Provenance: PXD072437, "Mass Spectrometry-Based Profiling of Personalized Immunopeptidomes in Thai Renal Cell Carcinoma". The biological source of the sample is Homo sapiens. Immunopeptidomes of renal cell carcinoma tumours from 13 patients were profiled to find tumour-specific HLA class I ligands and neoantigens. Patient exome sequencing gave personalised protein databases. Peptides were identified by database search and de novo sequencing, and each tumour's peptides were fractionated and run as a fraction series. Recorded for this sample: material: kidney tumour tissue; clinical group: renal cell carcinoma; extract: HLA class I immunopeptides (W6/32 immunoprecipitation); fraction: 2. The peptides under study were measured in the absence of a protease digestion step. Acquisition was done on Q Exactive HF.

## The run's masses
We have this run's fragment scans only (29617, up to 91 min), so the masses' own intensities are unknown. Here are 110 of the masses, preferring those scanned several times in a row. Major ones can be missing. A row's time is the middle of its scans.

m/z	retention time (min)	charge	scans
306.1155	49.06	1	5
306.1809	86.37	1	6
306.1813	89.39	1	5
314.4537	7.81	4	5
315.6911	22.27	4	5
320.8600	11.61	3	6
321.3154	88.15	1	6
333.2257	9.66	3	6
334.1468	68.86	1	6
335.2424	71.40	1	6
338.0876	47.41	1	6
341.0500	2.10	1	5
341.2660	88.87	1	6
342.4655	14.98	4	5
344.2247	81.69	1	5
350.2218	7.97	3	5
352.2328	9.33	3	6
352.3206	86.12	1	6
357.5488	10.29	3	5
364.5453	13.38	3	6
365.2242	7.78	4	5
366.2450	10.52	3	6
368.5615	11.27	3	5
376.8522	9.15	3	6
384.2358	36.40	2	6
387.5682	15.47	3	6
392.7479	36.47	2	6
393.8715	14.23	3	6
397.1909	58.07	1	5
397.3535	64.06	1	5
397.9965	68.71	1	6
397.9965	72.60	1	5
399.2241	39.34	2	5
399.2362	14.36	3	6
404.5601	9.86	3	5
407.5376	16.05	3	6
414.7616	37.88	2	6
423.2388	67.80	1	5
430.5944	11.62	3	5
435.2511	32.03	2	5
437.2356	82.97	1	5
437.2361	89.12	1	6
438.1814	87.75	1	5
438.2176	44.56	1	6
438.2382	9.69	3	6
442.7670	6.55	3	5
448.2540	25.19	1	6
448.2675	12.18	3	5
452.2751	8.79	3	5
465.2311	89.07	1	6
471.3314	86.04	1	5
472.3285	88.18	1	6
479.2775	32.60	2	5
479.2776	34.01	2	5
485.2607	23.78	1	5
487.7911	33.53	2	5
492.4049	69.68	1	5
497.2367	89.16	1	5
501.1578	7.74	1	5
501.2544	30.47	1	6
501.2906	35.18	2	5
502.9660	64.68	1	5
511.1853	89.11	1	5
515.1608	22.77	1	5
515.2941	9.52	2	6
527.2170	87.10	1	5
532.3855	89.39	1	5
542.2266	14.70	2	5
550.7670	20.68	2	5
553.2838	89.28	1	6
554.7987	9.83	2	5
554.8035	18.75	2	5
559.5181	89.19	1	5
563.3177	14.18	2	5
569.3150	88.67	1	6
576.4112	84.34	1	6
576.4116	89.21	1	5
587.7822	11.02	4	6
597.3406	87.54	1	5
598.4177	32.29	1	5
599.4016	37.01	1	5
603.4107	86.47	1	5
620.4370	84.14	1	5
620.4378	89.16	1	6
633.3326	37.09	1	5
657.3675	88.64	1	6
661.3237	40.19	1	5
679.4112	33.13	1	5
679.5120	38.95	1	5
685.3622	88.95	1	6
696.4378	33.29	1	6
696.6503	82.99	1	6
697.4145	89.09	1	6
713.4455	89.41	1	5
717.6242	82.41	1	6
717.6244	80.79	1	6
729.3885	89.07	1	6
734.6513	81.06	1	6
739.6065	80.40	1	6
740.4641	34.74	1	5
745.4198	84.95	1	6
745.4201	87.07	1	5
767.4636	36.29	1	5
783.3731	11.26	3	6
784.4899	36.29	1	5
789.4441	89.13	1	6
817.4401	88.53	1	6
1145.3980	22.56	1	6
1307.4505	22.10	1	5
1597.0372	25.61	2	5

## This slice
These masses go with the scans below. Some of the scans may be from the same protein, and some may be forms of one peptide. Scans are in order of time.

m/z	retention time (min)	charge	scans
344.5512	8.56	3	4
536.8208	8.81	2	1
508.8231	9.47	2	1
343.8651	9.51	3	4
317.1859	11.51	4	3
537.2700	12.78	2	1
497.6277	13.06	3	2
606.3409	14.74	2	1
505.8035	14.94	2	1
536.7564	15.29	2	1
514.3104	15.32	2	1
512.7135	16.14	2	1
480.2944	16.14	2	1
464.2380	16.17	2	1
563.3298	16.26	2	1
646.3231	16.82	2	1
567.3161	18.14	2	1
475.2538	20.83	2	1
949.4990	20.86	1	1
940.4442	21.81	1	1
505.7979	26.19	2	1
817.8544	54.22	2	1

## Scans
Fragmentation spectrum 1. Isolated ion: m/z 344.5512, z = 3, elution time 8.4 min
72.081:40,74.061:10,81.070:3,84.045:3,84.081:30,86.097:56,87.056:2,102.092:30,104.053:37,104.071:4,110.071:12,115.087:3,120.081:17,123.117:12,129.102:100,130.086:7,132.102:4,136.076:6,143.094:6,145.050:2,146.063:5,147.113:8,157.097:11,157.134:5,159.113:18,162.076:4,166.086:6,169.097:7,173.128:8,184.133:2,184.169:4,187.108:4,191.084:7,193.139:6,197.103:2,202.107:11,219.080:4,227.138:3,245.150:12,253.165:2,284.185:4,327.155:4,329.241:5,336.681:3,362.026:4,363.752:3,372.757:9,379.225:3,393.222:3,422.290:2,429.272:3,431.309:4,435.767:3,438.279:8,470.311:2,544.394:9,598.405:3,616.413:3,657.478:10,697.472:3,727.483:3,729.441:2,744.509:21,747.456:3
Best hit: GVMSLIRKK
Match probability: 99%
Ions assigned: 72.081 (V immonium); 74.061 (y1^2+); 84.081 (K-NH3 immonium); 86.097 (L/I immonium); 104.053 (M immonium); 129.102 (a2); 130.086 (y1-NH3); 147.113 (y1); 157.097 (b2); 191.084 (int. MS-CO); 219.080 (int. MS); 329.241 (y5^2+); 363.752 (y6-H2O^2+); 372.757 (y6^2+); 379.225 (b7^2+); 429.272 (y7-H2O^2+); 431.309 (y3); 438.279 (y7^2+); 470.311 (int. SLIR); 544.394 (y4); 657.478 (y5); 727.483 (y6-NH3); 744.509 (y6)

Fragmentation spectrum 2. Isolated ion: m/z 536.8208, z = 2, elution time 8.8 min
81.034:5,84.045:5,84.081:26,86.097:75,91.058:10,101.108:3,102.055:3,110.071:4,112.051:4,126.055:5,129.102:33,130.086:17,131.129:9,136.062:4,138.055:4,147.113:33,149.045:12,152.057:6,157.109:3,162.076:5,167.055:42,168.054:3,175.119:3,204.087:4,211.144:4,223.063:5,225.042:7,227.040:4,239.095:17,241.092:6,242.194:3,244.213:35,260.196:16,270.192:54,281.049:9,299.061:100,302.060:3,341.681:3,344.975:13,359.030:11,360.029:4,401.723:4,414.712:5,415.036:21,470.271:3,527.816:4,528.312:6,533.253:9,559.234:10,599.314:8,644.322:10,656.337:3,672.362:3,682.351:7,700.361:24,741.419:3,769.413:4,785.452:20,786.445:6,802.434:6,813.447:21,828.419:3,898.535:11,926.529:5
Best hit: RIAEETILK
Match probability: 99%
Ions assigned: 84.045 (E-H2O immonium); 84.081 (K-NH3 immonium); 86.097 (L/I immonium); 101.108 (K immonium); 102.055 (E immonium); 129.102 (y1-H2O); 130.086 (y1-NH3); 147.113 (y1); 242.194 (a2); 260.196 (y2); 270.192 (b2); 341.681 (b6-H2O^2+); 470.271 (b4); 527.816 (precursor-H2O^2+); 528.312 (precursor-NH3^2+); 599.314 (b5); 672.362 (a6); 682.351 (b6-H2O); 700.361 (b6); 785.452 (a7); 813.447 (b7); 898.535 (a8); 926.529 (b8)

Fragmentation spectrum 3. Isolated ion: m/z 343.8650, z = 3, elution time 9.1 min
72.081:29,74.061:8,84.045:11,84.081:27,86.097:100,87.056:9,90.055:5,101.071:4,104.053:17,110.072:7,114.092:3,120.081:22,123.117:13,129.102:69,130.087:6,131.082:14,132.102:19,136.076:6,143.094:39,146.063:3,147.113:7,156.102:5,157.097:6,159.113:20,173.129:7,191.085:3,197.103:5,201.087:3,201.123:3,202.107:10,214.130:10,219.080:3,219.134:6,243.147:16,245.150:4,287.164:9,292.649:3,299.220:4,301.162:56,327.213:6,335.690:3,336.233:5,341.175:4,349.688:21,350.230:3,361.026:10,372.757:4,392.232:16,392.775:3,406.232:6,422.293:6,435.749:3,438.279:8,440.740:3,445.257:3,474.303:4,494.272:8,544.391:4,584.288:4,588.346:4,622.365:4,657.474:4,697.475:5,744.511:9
Best hit: RRSSNPLSL
Match probability: 98%
Ions assigned: 86.097 (L/I immonium); 87.056 (N immonium); 114.092 (y1-H2O); 132.102 (y1); 201.123 (y2-H2O); 219.134 (y2); 292.649 (b5-NH3^2+); 301.162 (b5^2+); 341.175 (b6-NH3^2+); 349.688 (b6^2+); 406.232 (b7^2+); 440.740 (b8-H2O^2+); 584.288 (b5-NH3)

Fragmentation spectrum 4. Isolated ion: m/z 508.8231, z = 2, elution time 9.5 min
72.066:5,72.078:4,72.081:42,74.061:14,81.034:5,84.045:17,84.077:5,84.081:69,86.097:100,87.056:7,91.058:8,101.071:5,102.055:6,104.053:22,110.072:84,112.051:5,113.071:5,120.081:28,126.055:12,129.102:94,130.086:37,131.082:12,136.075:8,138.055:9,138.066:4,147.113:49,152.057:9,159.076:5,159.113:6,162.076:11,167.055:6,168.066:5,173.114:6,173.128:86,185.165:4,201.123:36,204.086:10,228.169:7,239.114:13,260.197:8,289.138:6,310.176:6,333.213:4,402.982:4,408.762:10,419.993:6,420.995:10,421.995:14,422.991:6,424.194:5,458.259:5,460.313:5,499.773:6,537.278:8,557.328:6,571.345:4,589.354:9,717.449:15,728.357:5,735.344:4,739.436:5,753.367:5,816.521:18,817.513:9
Best hit: TVKDLLTVK
Match probability: 65%
Ions assigned: 72.081 (V immonium); 74.061 (a1); 84.081 (K-NH3 immonium); 86.097 (L/I immonium); 129.102 (y1-H2O); 130.086 (y1-NH3); 147.113 (y1); 173.128 (a2); 201.123 (b2); 228.169 (y2-H2O); 408.762 (y7^2+); 460.313 (y4); 557.328 (b5); 816.521 (y7)

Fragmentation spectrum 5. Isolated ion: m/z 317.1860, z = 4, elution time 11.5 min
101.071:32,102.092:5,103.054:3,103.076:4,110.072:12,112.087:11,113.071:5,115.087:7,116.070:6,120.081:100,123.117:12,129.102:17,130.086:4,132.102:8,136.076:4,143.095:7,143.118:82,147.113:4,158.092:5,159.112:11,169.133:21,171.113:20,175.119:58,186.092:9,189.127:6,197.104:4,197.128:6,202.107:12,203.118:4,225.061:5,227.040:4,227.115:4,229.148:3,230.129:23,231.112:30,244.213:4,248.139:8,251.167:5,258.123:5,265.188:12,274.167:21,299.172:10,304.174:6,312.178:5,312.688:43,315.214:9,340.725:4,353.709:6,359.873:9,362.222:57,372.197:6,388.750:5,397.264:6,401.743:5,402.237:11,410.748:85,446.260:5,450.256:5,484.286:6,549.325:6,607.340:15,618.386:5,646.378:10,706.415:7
Best hit: GLQFPVGRVHR
Match probability: 99%
Ions assigned: 101.071 (Q immonium); 110.072 (H immonium); 112.087 (R-NH3 immonium); 120.081 (F immonium); 143.118 (a2); 158.092 (y1-NH3); 169.133 (int. PV-CO); 171.113 (b2); 175.119 (y1); 197.128 (int. PV); 274.167 (y7^3+); 299.172 (b3); 304.174 (y5-NH3^2+); 312.178 (y2); 312.688 (y5^2+); 353.709 (y6-NH3^2+); 362.222 (y6^2+); 402.237 (y7-NH3^2+); 410.748 (y7^2+); 450.256 (int. GRVH); 484.286 (y8^2+); 607.340 (y5-NH3); 646.378 (int. PVGRVH); 706.415 (y6-NH3)

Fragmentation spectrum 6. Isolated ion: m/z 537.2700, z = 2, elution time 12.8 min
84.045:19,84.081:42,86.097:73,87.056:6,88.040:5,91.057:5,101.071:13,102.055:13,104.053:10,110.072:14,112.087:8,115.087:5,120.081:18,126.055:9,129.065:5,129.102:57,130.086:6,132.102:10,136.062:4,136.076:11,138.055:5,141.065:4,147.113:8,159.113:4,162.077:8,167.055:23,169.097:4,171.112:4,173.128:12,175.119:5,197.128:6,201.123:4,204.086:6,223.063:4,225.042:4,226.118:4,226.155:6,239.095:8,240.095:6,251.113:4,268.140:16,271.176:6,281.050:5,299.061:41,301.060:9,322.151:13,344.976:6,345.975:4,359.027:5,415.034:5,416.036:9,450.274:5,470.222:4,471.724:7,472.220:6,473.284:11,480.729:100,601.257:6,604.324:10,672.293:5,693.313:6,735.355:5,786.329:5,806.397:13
Best hit: [-17.0265]-QRAMMANRL
Match probability: 99%
Ions assigned: 84.045 (a1); 86.097 (L/I immonium); 87.056 (N immonium); 101.071 (Q immonium); 104.053 (M immonium); 112.087 (R-NH3 immonium); 132.102 (y1); 251.113 (b2-NH3); 268.140 (b2); 271.176 (y2-NH3); 322.151 (b3-NH3); 470.222 (b4); 471.724 (b8^2+); 473.284 (y4); 601.257 (b5); 604.324 (y5); 672.293 (b6); 735.355 (y6); 786.329 (b7); 806.397 (y7)

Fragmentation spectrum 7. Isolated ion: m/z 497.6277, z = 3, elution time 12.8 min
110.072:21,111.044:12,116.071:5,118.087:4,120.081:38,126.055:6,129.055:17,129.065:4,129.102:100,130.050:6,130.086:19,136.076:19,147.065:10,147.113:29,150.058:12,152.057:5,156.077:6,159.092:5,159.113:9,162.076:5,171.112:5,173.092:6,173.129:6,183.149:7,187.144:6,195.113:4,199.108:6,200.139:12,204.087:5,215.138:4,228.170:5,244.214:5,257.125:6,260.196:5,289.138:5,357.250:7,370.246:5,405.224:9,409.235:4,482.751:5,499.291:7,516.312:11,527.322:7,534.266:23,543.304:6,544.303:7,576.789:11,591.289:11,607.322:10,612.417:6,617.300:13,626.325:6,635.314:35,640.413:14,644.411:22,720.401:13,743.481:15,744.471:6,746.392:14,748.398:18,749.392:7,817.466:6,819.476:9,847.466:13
Best hit: RTFETIVKQQIK
Match probability: 99%
Ions assigned: 120.081 (F immonium); 129.102 (y1-H2O); 130.086 (y1-NH3); 147.113 (y1); 260.196 (y2); 370.246 (y3-H2O); 405.224 (b3); 499.291 (y4-NH3); 516.312 (y4); 534.266 (b4); 543.304 (b9-H2O^2+); 607.322 (a5); 617.300 (b5-H2O); 635.314 (b5); 644.411 (y5); 720.401 (a6); 743.481 (y6); 748.398 (b6); 819.476 (a7); 847.466 (b7)

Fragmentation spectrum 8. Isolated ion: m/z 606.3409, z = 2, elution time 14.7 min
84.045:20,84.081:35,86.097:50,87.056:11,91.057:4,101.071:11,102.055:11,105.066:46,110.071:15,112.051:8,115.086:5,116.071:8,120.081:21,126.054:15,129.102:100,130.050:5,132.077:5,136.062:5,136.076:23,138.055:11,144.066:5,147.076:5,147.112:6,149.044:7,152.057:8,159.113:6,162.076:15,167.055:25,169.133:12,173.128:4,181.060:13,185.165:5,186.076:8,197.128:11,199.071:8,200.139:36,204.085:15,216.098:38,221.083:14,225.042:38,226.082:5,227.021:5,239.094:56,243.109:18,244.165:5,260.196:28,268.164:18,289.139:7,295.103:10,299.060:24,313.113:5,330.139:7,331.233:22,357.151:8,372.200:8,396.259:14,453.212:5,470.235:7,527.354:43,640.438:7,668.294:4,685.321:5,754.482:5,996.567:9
Best hit: SQNQNLPVAKL
Match probability: 99%
Ions assigned: 84.045 (Q-NH3 immonium); 84.081 (K-NH3 immonium); 86.097 (L/I immonium); 87.056 (N immonium); 101.071 (Q immonium); 199.071 (b2-NH3); 216.098 (b2); 260.196 (y2); 268.164 (int. PVA); 313.113 (b3-NH3); 330.139 (b3); 331.233 (y3); 357.151 (int. NQN); 396.259 (int. PVAK); 470.235 (int. NQNL); 527.354 (y5); 640.438 (y6); 668.294 (b6-NH3); 685.321 (b6); 754.482 (y7)

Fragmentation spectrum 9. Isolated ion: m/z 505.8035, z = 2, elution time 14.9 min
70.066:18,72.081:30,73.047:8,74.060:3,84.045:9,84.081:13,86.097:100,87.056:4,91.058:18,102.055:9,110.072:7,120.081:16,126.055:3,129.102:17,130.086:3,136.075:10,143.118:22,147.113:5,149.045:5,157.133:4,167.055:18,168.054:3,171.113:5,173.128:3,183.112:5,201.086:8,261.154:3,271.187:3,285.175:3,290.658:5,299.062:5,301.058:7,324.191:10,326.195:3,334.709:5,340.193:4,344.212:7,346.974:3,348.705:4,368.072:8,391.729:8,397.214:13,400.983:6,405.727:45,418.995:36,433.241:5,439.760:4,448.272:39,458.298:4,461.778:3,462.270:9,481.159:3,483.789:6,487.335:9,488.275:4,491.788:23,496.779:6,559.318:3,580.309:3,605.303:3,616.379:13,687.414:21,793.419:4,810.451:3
Best hit: [-17.0265]-QVIAEAIRK
Match probability: 98%
Ions assigned: 72.081 (V immonium); 84.045 (a1); 84.081 (K-NH3 immonium); 86.097 (L/I immonium); 102.055 (E immonium); 129.102 (y1-H2O); 130.086 (y1-NH3); 147.113 (y1); 183.112 (a2); 324.191 (b3); 344.212 (y6^2+); 487.335 (y4); 616.379 (y5); 687.414 (y6)

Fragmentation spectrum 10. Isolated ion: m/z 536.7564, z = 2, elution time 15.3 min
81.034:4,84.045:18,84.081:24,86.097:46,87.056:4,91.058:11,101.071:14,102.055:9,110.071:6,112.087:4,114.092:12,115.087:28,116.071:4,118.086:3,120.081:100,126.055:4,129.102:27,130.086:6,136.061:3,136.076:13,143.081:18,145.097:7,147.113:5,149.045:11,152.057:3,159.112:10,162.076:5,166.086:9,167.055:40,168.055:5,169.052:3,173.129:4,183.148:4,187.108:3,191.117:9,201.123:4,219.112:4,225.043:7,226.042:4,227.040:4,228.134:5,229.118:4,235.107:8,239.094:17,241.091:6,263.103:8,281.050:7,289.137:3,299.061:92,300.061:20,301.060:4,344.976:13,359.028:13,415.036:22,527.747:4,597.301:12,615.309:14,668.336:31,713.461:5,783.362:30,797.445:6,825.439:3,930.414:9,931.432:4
Best hit: AAFDASRTSF
Match probability: 99%
Ions assigned: 112.087 (R-NH3 immonium); 115.087 (a2); 120.081 (F immonium); 143.081 (b2); 166.086 (y1); 235.107 (y2-H2O); 527.747 (precursor-H2O^2+); 597.301 (y5); 668.336 (y6); 783.362 (y7)

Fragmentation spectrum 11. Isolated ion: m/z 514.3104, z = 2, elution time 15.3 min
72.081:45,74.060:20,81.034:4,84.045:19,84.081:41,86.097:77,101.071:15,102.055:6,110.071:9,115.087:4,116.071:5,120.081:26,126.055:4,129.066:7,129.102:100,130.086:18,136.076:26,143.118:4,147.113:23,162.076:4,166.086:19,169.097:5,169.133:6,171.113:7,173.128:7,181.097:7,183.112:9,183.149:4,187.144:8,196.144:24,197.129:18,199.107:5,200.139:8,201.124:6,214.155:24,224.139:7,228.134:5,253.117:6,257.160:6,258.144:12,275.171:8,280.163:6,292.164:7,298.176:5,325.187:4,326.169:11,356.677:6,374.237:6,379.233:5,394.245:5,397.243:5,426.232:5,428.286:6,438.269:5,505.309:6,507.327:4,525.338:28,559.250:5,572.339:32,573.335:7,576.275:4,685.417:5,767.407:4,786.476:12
Best hit: QITLPTVQK
Match probability: 99%
Ions assigned: 72.081 (V immonium); 74.060 (T immonium); 84.045 (Q-NH3 immonium); 84.081 (K-NH3 immonium); 86.097 (L/I immonium); 101.071 (a1); 129.102 (y1-H2O); 130.086 (y1-NH3); 147.113 (y1); 214.155 (a2); 224.139 (b2-H2O); 257.160 (y2-H2O); 258.144 (y2-NH3); 275.171 (y2); 280.163 (int. PTV-H2O); 298.176 (int. PTV); 325.187 (b3-H2O); 326.169 (b3-NH3); 374.237 (y3); 426.232 (int. PTVQ); 438.269 (b4-H2O); 505.309 (precursor-H2O^2+); 572.339 (y5); 685.417 (y6); 786.476 (y7)

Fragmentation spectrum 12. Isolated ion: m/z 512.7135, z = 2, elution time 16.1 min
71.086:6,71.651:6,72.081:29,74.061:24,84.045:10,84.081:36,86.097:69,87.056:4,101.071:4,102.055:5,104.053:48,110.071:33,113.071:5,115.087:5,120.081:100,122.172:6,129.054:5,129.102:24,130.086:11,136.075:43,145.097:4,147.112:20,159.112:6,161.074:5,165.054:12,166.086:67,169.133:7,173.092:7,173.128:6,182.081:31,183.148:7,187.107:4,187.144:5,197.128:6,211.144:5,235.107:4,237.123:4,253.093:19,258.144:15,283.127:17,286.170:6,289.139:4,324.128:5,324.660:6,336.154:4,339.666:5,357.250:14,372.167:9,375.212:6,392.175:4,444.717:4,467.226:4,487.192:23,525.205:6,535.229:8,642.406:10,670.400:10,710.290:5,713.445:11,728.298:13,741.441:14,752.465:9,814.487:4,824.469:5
Best hit: YAHDPSGMF
Match probability: 80%
Ions assigned: 104.053 (M immonium); 110.071 (H immonium); 120.081 (F immonium); 136.075 (Y immonium); 166.086 (y1); 235.107 (b2); 324.128 (int. AHD); 372.167 (b3); 487.192 (b4); 710.290 (b7-H2O); 728.298 (b7)

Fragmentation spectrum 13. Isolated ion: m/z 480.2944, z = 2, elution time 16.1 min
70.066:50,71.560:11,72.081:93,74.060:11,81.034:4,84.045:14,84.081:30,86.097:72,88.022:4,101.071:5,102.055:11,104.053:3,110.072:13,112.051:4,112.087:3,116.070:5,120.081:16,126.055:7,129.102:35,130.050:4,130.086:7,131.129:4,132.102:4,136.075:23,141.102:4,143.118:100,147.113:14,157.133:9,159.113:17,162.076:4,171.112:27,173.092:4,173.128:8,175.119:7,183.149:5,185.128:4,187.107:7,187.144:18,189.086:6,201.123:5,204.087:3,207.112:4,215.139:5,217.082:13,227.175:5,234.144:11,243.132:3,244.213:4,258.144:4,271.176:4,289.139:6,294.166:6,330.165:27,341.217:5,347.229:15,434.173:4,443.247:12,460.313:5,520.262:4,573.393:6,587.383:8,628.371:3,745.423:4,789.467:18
Best hit: AVSELILSK
Match probability: 98%
Ions assigned: 72.081 (V immonium); 84.045 (E-H2O immonium); 84.081 (K-NH3 immonium); 86.097 (L/I immonium); 102.055 (E immonium); 129.102 (y1-H2O); 130.086 (y1-NH3); 143.118 (a2); 147.113 (y1); 159.113 (int. VS-CO); 171.112 (b2); 173.128 (int. LS-CO); 187.107 (int. VS); 189.086 (int. SE-CO); 201.123 (int. LS); 215.139 (int. EL-CO); 217.082 (int. SE); 227.175 (int. LI); 234.144 (y2); 243.132 (int. EL); 258.144 (b3); 330.165 (int. SEL); 347.229 (y3); 443.247 (int. SELI); 460.313 (y4); 573.393 (y5); 789.467 (y7)

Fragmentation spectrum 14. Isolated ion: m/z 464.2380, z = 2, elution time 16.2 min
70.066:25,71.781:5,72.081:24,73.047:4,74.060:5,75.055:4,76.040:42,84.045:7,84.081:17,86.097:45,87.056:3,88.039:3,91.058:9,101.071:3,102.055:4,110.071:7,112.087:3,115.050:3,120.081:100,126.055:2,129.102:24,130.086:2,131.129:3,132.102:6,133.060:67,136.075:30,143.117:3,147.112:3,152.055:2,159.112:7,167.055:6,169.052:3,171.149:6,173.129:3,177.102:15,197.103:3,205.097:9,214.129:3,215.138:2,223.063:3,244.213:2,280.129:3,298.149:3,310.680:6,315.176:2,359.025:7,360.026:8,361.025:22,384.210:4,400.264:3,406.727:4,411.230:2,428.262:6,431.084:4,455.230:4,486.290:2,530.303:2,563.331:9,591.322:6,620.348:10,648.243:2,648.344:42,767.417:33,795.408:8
Best hit: GRTLYGFGG
Match probability: 99%
Ions assigned: 74.060 (T immonium); 76.040 (y1); 86.097 (L/I immonium); 112.087 (R-NH3 immonium); 115.050 (y2-H2O); 120.081 (F immonium); 133.060 (y2); 136.075 (Y immonium); 177.102 (int. GF-CO); 197.103 (b2-NH3); 205.097 (int. GF); 214.129 (b2); 215.138 (int. TL); 280.129 (y3); 298.149 (b3-NH3); 315.176 (b3); 400.264 (a4); 411.230 (b4-NH3); 428.262 (b4); 455.230 (precursor-H2O^2+); 563.331 (a5); 591.322 (b5); 620.348 (a6); 648.344 (b6); 767.417 (a7); 795.408 (b7)

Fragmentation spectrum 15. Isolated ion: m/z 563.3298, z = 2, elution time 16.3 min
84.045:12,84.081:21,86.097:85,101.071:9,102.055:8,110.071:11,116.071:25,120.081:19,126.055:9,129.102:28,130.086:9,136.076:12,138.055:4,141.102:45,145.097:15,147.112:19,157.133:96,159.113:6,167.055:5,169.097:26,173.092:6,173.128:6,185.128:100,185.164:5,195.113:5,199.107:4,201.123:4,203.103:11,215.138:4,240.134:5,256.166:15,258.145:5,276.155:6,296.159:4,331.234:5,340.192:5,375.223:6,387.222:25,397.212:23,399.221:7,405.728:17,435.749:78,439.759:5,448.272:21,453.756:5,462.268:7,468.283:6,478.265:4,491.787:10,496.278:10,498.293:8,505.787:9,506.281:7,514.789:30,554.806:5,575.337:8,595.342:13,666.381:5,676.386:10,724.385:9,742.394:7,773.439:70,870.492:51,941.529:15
Best hit: AIAPPTSLVEK
Match probability: 99%
Ions assigned: 84.045 (E-H2O immonium); 84.081 (K-NH3 immonium); 86.097 (L/I immonium); 102.055 (E immonium); 129.102 (y1-H2O); 130.086 (y1-NH3); 141.102 (int. AP-CO); 147.112 (y1); 157.133 (a2); 169.097 (int. AP); 173.128 (int. SL-CO); 185.128 (b2); 195.113 (int. PP); 199.107 (int. PT); 201.123 (int. SL); 256.166 (b3); 258.145 (y2-H2O); 276.155 (y2); 296.159 (int. PPT); 375.223 (y3); 387.222 (y7^2+); 399.221 (int. PTSL); 435.749 (y8^2+); 496.278 (int. PPTSL); 498.293 (int. PTSLV); 575.337 (y5); 595.342 (int. PPTSLV); 676.386 (y6); 773.439 (y7); 870.492 (y8); 941.529 (y9)

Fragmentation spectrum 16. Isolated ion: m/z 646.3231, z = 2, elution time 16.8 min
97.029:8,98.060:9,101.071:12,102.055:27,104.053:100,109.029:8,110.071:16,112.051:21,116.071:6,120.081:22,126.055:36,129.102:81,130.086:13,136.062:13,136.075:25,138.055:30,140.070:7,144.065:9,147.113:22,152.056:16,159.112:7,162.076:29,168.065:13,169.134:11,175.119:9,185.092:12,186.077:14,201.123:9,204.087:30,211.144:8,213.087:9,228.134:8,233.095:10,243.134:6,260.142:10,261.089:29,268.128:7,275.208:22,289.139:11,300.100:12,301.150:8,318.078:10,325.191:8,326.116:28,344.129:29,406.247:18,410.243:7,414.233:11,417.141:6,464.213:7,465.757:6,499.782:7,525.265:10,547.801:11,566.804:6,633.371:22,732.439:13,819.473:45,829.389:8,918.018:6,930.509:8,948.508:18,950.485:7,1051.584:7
Best hit: [-17.0265]-QTMESVNLMKK
Match probability: 99%
Ions assigned: 101.071 (Q immonium); 102.055 (E immonium); 104.053 (M immonium); 129.102 (y1-H2O); 130.086 (y1-NH3); 147.113 (y1); 185.092 (a2); 213.087 (b2); 275.208 (y2); 301.150 (int. SVN); 326.116 (b3-H2O); 344.129 (b3); 406.247 (y3); 410.243 (y7^2+); 414.233 (int. SVNL); 465.757 (y8-H2O^2+); 633.371 (y5); 732.439 (y6); 819.473 (y7); 930.509 (y8-H2O); 948.508 (y8)

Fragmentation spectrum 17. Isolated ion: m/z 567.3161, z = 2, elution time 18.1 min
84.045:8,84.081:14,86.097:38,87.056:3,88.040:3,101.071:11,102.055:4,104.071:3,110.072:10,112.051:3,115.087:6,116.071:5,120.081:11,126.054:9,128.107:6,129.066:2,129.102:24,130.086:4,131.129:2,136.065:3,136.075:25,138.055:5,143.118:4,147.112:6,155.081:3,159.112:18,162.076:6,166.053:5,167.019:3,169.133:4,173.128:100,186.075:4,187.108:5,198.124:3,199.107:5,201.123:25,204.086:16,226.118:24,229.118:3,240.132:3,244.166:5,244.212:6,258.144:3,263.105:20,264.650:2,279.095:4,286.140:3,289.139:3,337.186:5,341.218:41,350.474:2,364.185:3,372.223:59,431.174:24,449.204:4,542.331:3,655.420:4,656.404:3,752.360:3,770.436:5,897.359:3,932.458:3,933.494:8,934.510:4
Best hit: TVYDLGIPQK
Match probability: 99%
Ions assigned: 84.045 (Q-NH3 immonium); 84.081 (K-NH3 immonium); 86.097 (L/I immonium); 88.040 (D immonium); 101.071 (Q immonium); 129.102 (y1-H2O); 130.086 (y1-NH3); 136.075 (Y immonium); 147.112 (y1); 173.128 (a2); 198.124 (int. PQ-CO); 201.123 (b2); 226.118 (int. PQ); 229.118 (int. DL); 258.144 (y2-NH3); 279.095 (int. YD); 286.140 (int. DLG); 364.185 (b3); 372.223 (y3); 449.204 (int. YDLG); 542.331 (y5); 655.420 (y6); 770.436 (y7); 933.494 (y8)

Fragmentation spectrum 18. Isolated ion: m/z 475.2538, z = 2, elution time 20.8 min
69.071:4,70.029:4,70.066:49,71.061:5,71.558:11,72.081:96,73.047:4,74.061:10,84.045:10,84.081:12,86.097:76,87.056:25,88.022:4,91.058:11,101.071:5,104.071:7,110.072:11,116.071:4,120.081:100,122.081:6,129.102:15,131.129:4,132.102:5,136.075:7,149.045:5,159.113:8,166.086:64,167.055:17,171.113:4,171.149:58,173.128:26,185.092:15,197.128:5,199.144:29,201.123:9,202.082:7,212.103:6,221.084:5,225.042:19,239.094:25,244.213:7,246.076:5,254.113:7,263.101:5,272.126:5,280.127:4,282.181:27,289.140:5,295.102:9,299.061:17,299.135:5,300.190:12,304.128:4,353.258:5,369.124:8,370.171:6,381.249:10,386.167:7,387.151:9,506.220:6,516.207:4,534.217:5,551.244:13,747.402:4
Best hit: VVTVPSSNF
Match probability: 99%
Ions assigned: 70.066 (P immonium); 72.081 (V immonium); 74.061 (T immonium); 87.056 (N immonium); 120.081 (F immonium); 166.086 (y1); 171.149 (a2); 173.128 (int. VT-CO); 185.092 (int. PS); 197.128 (int. VP); 199.144 (b2); 201.123 (int. VT); 202.082 (int. SN); 254.113 (int. PSS-H2O); 263.101 (y2-NH3); 272.126 (int. PSS); 280.127 (y2); 282.181 (b3-H2O); 300.190 (b3); 381.249 (b4-H2O); 386.167 (int. PSSN); 534.217 (y5-NH3); 551.244 (y5)

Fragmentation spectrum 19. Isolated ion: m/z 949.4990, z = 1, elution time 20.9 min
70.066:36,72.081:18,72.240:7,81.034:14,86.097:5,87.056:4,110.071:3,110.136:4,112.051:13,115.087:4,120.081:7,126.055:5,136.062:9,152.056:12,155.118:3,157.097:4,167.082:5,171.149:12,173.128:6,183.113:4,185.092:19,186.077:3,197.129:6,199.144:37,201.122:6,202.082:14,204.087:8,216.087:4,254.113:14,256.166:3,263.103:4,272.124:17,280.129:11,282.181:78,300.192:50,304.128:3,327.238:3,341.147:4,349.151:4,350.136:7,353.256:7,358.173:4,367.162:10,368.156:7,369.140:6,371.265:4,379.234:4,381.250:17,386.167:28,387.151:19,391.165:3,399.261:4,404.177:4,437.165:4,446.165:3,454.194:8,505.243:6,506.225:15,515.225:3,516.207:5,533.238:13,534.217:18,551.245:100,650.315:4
Same neutral mass as scan 18, in a different charge state and at about the same time. The peaks in common include scan 18's b2, b3, y2 and y5.
Best hit: VVTVPSSNF
Match probability: 99%
Ions assigned: 70.066 (P immonium); 72.081 (V immonium); 87.056 (N immonium); 120.081 (F immonium); 157.097 (int. PS-CO); 167.082 (int. PS-H2O); 171.149 (a2); 173.128 (int. VT-CO); 183.113 (int. VT-H2O); 185.092 (int. PS); 197.129 (int. VP); 199.144 (b2); 201.122 (int. VT); 202.082 (int. SN); 254.113 (int. PSS-H2O); 272.124 (int. PSS); 280.129 (y2); 300.192 (b3); 349.151 (y3-H2O); 367.162 (y3); 371.265 (a4); 381.250 (b4-H2O); 386.167 (int. PSSN); 399.261 (b4); 437.165 (y4-NH3); 454.194 (y4); 533.238 (y5-H2O); 534.217 (y5-NH3); 551.245 (y5); 650.315 (y6)

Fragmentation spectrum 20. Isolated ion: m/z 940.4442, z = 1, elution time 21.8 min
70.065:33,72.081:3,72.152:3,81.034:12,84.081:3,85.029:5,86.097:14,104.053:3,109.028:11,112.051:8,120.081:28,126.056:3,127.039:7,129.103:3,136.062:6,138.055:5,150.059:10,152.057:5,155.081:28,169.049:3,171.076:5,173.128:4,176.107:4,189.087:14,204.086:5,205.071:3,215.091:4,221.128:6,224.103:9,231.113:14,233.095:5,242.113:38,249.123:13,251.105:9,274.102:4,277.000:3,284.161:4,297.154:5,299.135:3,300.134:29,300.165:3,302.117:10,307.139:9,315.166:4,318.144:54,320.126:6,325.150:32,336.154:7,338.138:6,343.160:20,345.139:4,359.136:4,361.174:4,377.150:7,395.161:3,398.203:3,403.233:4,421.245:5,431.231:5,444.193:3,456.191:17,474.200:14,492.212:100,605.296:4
Best hit: FTSLPGSTM
Match probability: 99%
Ions assigned: 70.065 (P immonium); 86.097 (L/I immonium); 104.053 (M immonium); 120.081 (F immonium); 150.059 (y1); 221.128 (a2); 224.103 (int. PGS-H2O); 233.095 (y2-H2O); 242.113 (int. PGS); 249.123 (b2); 251.105 (y2); 320.126 (y3-H2O); 336.154 (b3); 338.138 (y3); 343.160 (int. PGST); 377.150 (y4-H2O); 395.161 (y4); 431.231 (b4-H2O); 474.200 (y5-H2O); 492.212 (y5); 605.296 (y6)

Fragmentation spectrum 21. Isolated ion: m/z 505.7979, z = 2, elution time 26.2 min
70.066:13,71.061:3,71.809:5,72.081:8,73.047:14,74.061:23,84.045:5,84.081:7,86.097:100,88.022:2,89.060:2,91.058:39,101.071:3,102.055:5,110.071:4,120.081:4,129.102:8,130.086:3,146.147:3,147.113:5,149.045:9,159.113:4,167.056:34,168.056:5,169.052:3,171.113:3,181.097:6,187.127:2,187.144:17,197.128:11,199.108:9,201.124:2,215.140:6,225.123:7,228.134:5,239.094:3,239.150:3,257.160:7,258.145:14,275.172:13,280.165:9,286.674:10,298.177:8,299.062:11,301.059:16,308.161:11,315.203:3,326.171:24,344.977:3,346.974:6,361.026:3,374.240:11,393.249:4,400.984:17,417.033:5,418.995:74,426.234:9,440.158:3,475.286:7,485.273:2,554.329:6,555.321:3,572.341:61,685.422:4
Relative to scan 11, the neutral mass is about 17.02 Da lighter. The peaks in common include scan 11's y1, y2, y3, y5 and y6.
Best hit: [-17.0265]-QITLPTVQK
Match probability: 99%
Ions assigned: 70.066 (P immonium); 72.081 (V immonium); 74.061 (T immonium); 84.045 (a1); 84.081 (K-NH3 immonium); 86.097 (L/I immonium); 101.071 (Q immonium); 129.102 (y1-H2O); 130.086 (y1-NH3); 147.113 (y1); 171.113 (int. PT-CO); 181.097 (int. PT-H2O); 187.144 (int. IT-CO); 197.128 (a2); 199.108 (int. PT); 201.124 (int. TV); 215.140 (int. IT); 225.123 (b2); 228.134 (int. VQ); 257.160 (y2-H2O); 258.145 (y2-NH3); 275.172 (y2); 286.674 (y5^2+); 298.177 (a3); 308.161 (b3-H2O); 326.171 (b3); 374.240 (y3); 426.234 (int. PTVQ); 475.286 (y4); 554.329 (y5-H2O); 572.341 (y5); 685.422 (y6)

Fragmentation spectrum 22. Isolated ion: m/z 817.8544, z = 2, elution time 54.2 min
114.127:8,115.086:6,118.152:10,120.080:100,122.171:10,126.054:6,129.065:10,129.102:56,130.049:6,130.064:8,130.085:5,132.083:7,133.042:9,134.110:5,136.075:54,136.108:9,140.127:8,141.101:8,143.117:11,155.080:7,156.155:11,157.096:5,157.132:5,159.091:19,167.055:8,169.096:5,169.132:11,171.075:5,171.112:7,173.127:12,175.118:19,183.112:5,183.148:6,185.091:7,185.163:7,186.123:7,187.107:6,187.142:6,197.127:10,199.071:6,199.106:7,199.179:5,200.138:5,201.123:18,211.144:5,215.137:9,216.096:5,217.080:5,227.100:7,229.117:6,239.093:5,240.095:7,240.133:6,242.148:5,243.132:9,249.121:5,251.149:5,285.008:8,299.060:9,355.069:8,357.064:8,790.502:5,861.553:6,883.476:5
Best hit: not identified

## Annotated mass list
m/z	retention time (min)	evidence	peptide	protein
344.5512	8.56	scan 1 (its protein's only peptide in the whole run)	GVMSLIRKK	CHD4 (rests on one peptide)
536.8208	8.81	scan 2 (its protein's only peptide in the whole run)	RIAEETILK	FAM50B (rests on one peptide)
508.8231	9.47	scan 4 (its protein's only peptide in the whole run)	TVKDLLTVK (uncertain)	PRR11, if the peptide is right (rests on one peptide)
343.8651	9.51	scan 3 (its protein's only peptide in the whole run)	RRSSNPLSL	ITGAX (rests on one peptide)
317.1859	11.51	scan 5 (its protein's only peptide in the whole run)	GLQFPVGRVHR	H2AC4 (or a close relative) (rests on one peptide)
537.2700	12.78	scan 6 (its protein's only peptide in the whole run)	[-17.0265]-QRAMMANRL	FASN (rests on one peptide)
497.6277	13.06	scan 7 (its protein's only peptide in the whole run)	RTFETIVKQQIK	MX1 (rests on one peptide)
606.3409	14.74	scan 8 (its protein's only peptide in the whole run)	SQNQNLPVAKL	PICALM (rests on one peptide)
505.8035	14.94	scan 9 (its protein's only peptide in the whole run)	[-17.0265]-QVIAEAIRK	PIK3CA (rests on one peptide)
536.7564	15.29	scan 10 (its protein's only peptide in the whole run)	AAFDASRTSF	NUMBL (rests on one peptide)
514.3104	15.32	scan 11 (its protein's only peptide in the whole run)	QITLPTVQK	NIBAN1 (rests on one peptide)
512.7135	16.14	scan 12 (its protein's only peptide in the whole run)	YAHDPSGMF (uncertain)	TNS1, if the peptide is right (rests on one peptide)
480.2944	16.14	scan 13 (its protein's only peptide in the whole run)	AVSELILSK	CADPS2 (rests on one peptide)
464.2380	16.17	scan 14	GRTLYGFGG	H4C1
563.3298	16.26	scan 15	AIAPPTSLVEK	RBM17
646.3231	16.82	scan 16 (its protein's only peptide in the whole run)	[-17.0265]-QTMESVNLMKK	PAFAH2 (rests on one peptide)
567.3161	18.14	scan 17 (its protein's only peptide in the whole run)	TVYDLGIPQK	FAT1 (rests on one peptide)
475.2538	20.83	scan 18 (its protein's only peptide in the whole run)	VVTVPSSNF	IGHG2 (rests on one peptide)
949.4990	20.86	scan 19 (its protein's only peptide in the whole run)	VVTVPSSNF	IGHG2 (rests on one peptide)
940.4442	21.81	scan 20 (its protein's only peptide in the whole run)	FTSLPGSTM	TFG (rests on one peptide)
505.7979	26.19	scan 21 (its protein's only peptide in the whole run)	[-17.0265]-QITLPTVQK	NIBAN1 (rests on one peptide)
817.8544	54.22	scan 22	unknown	-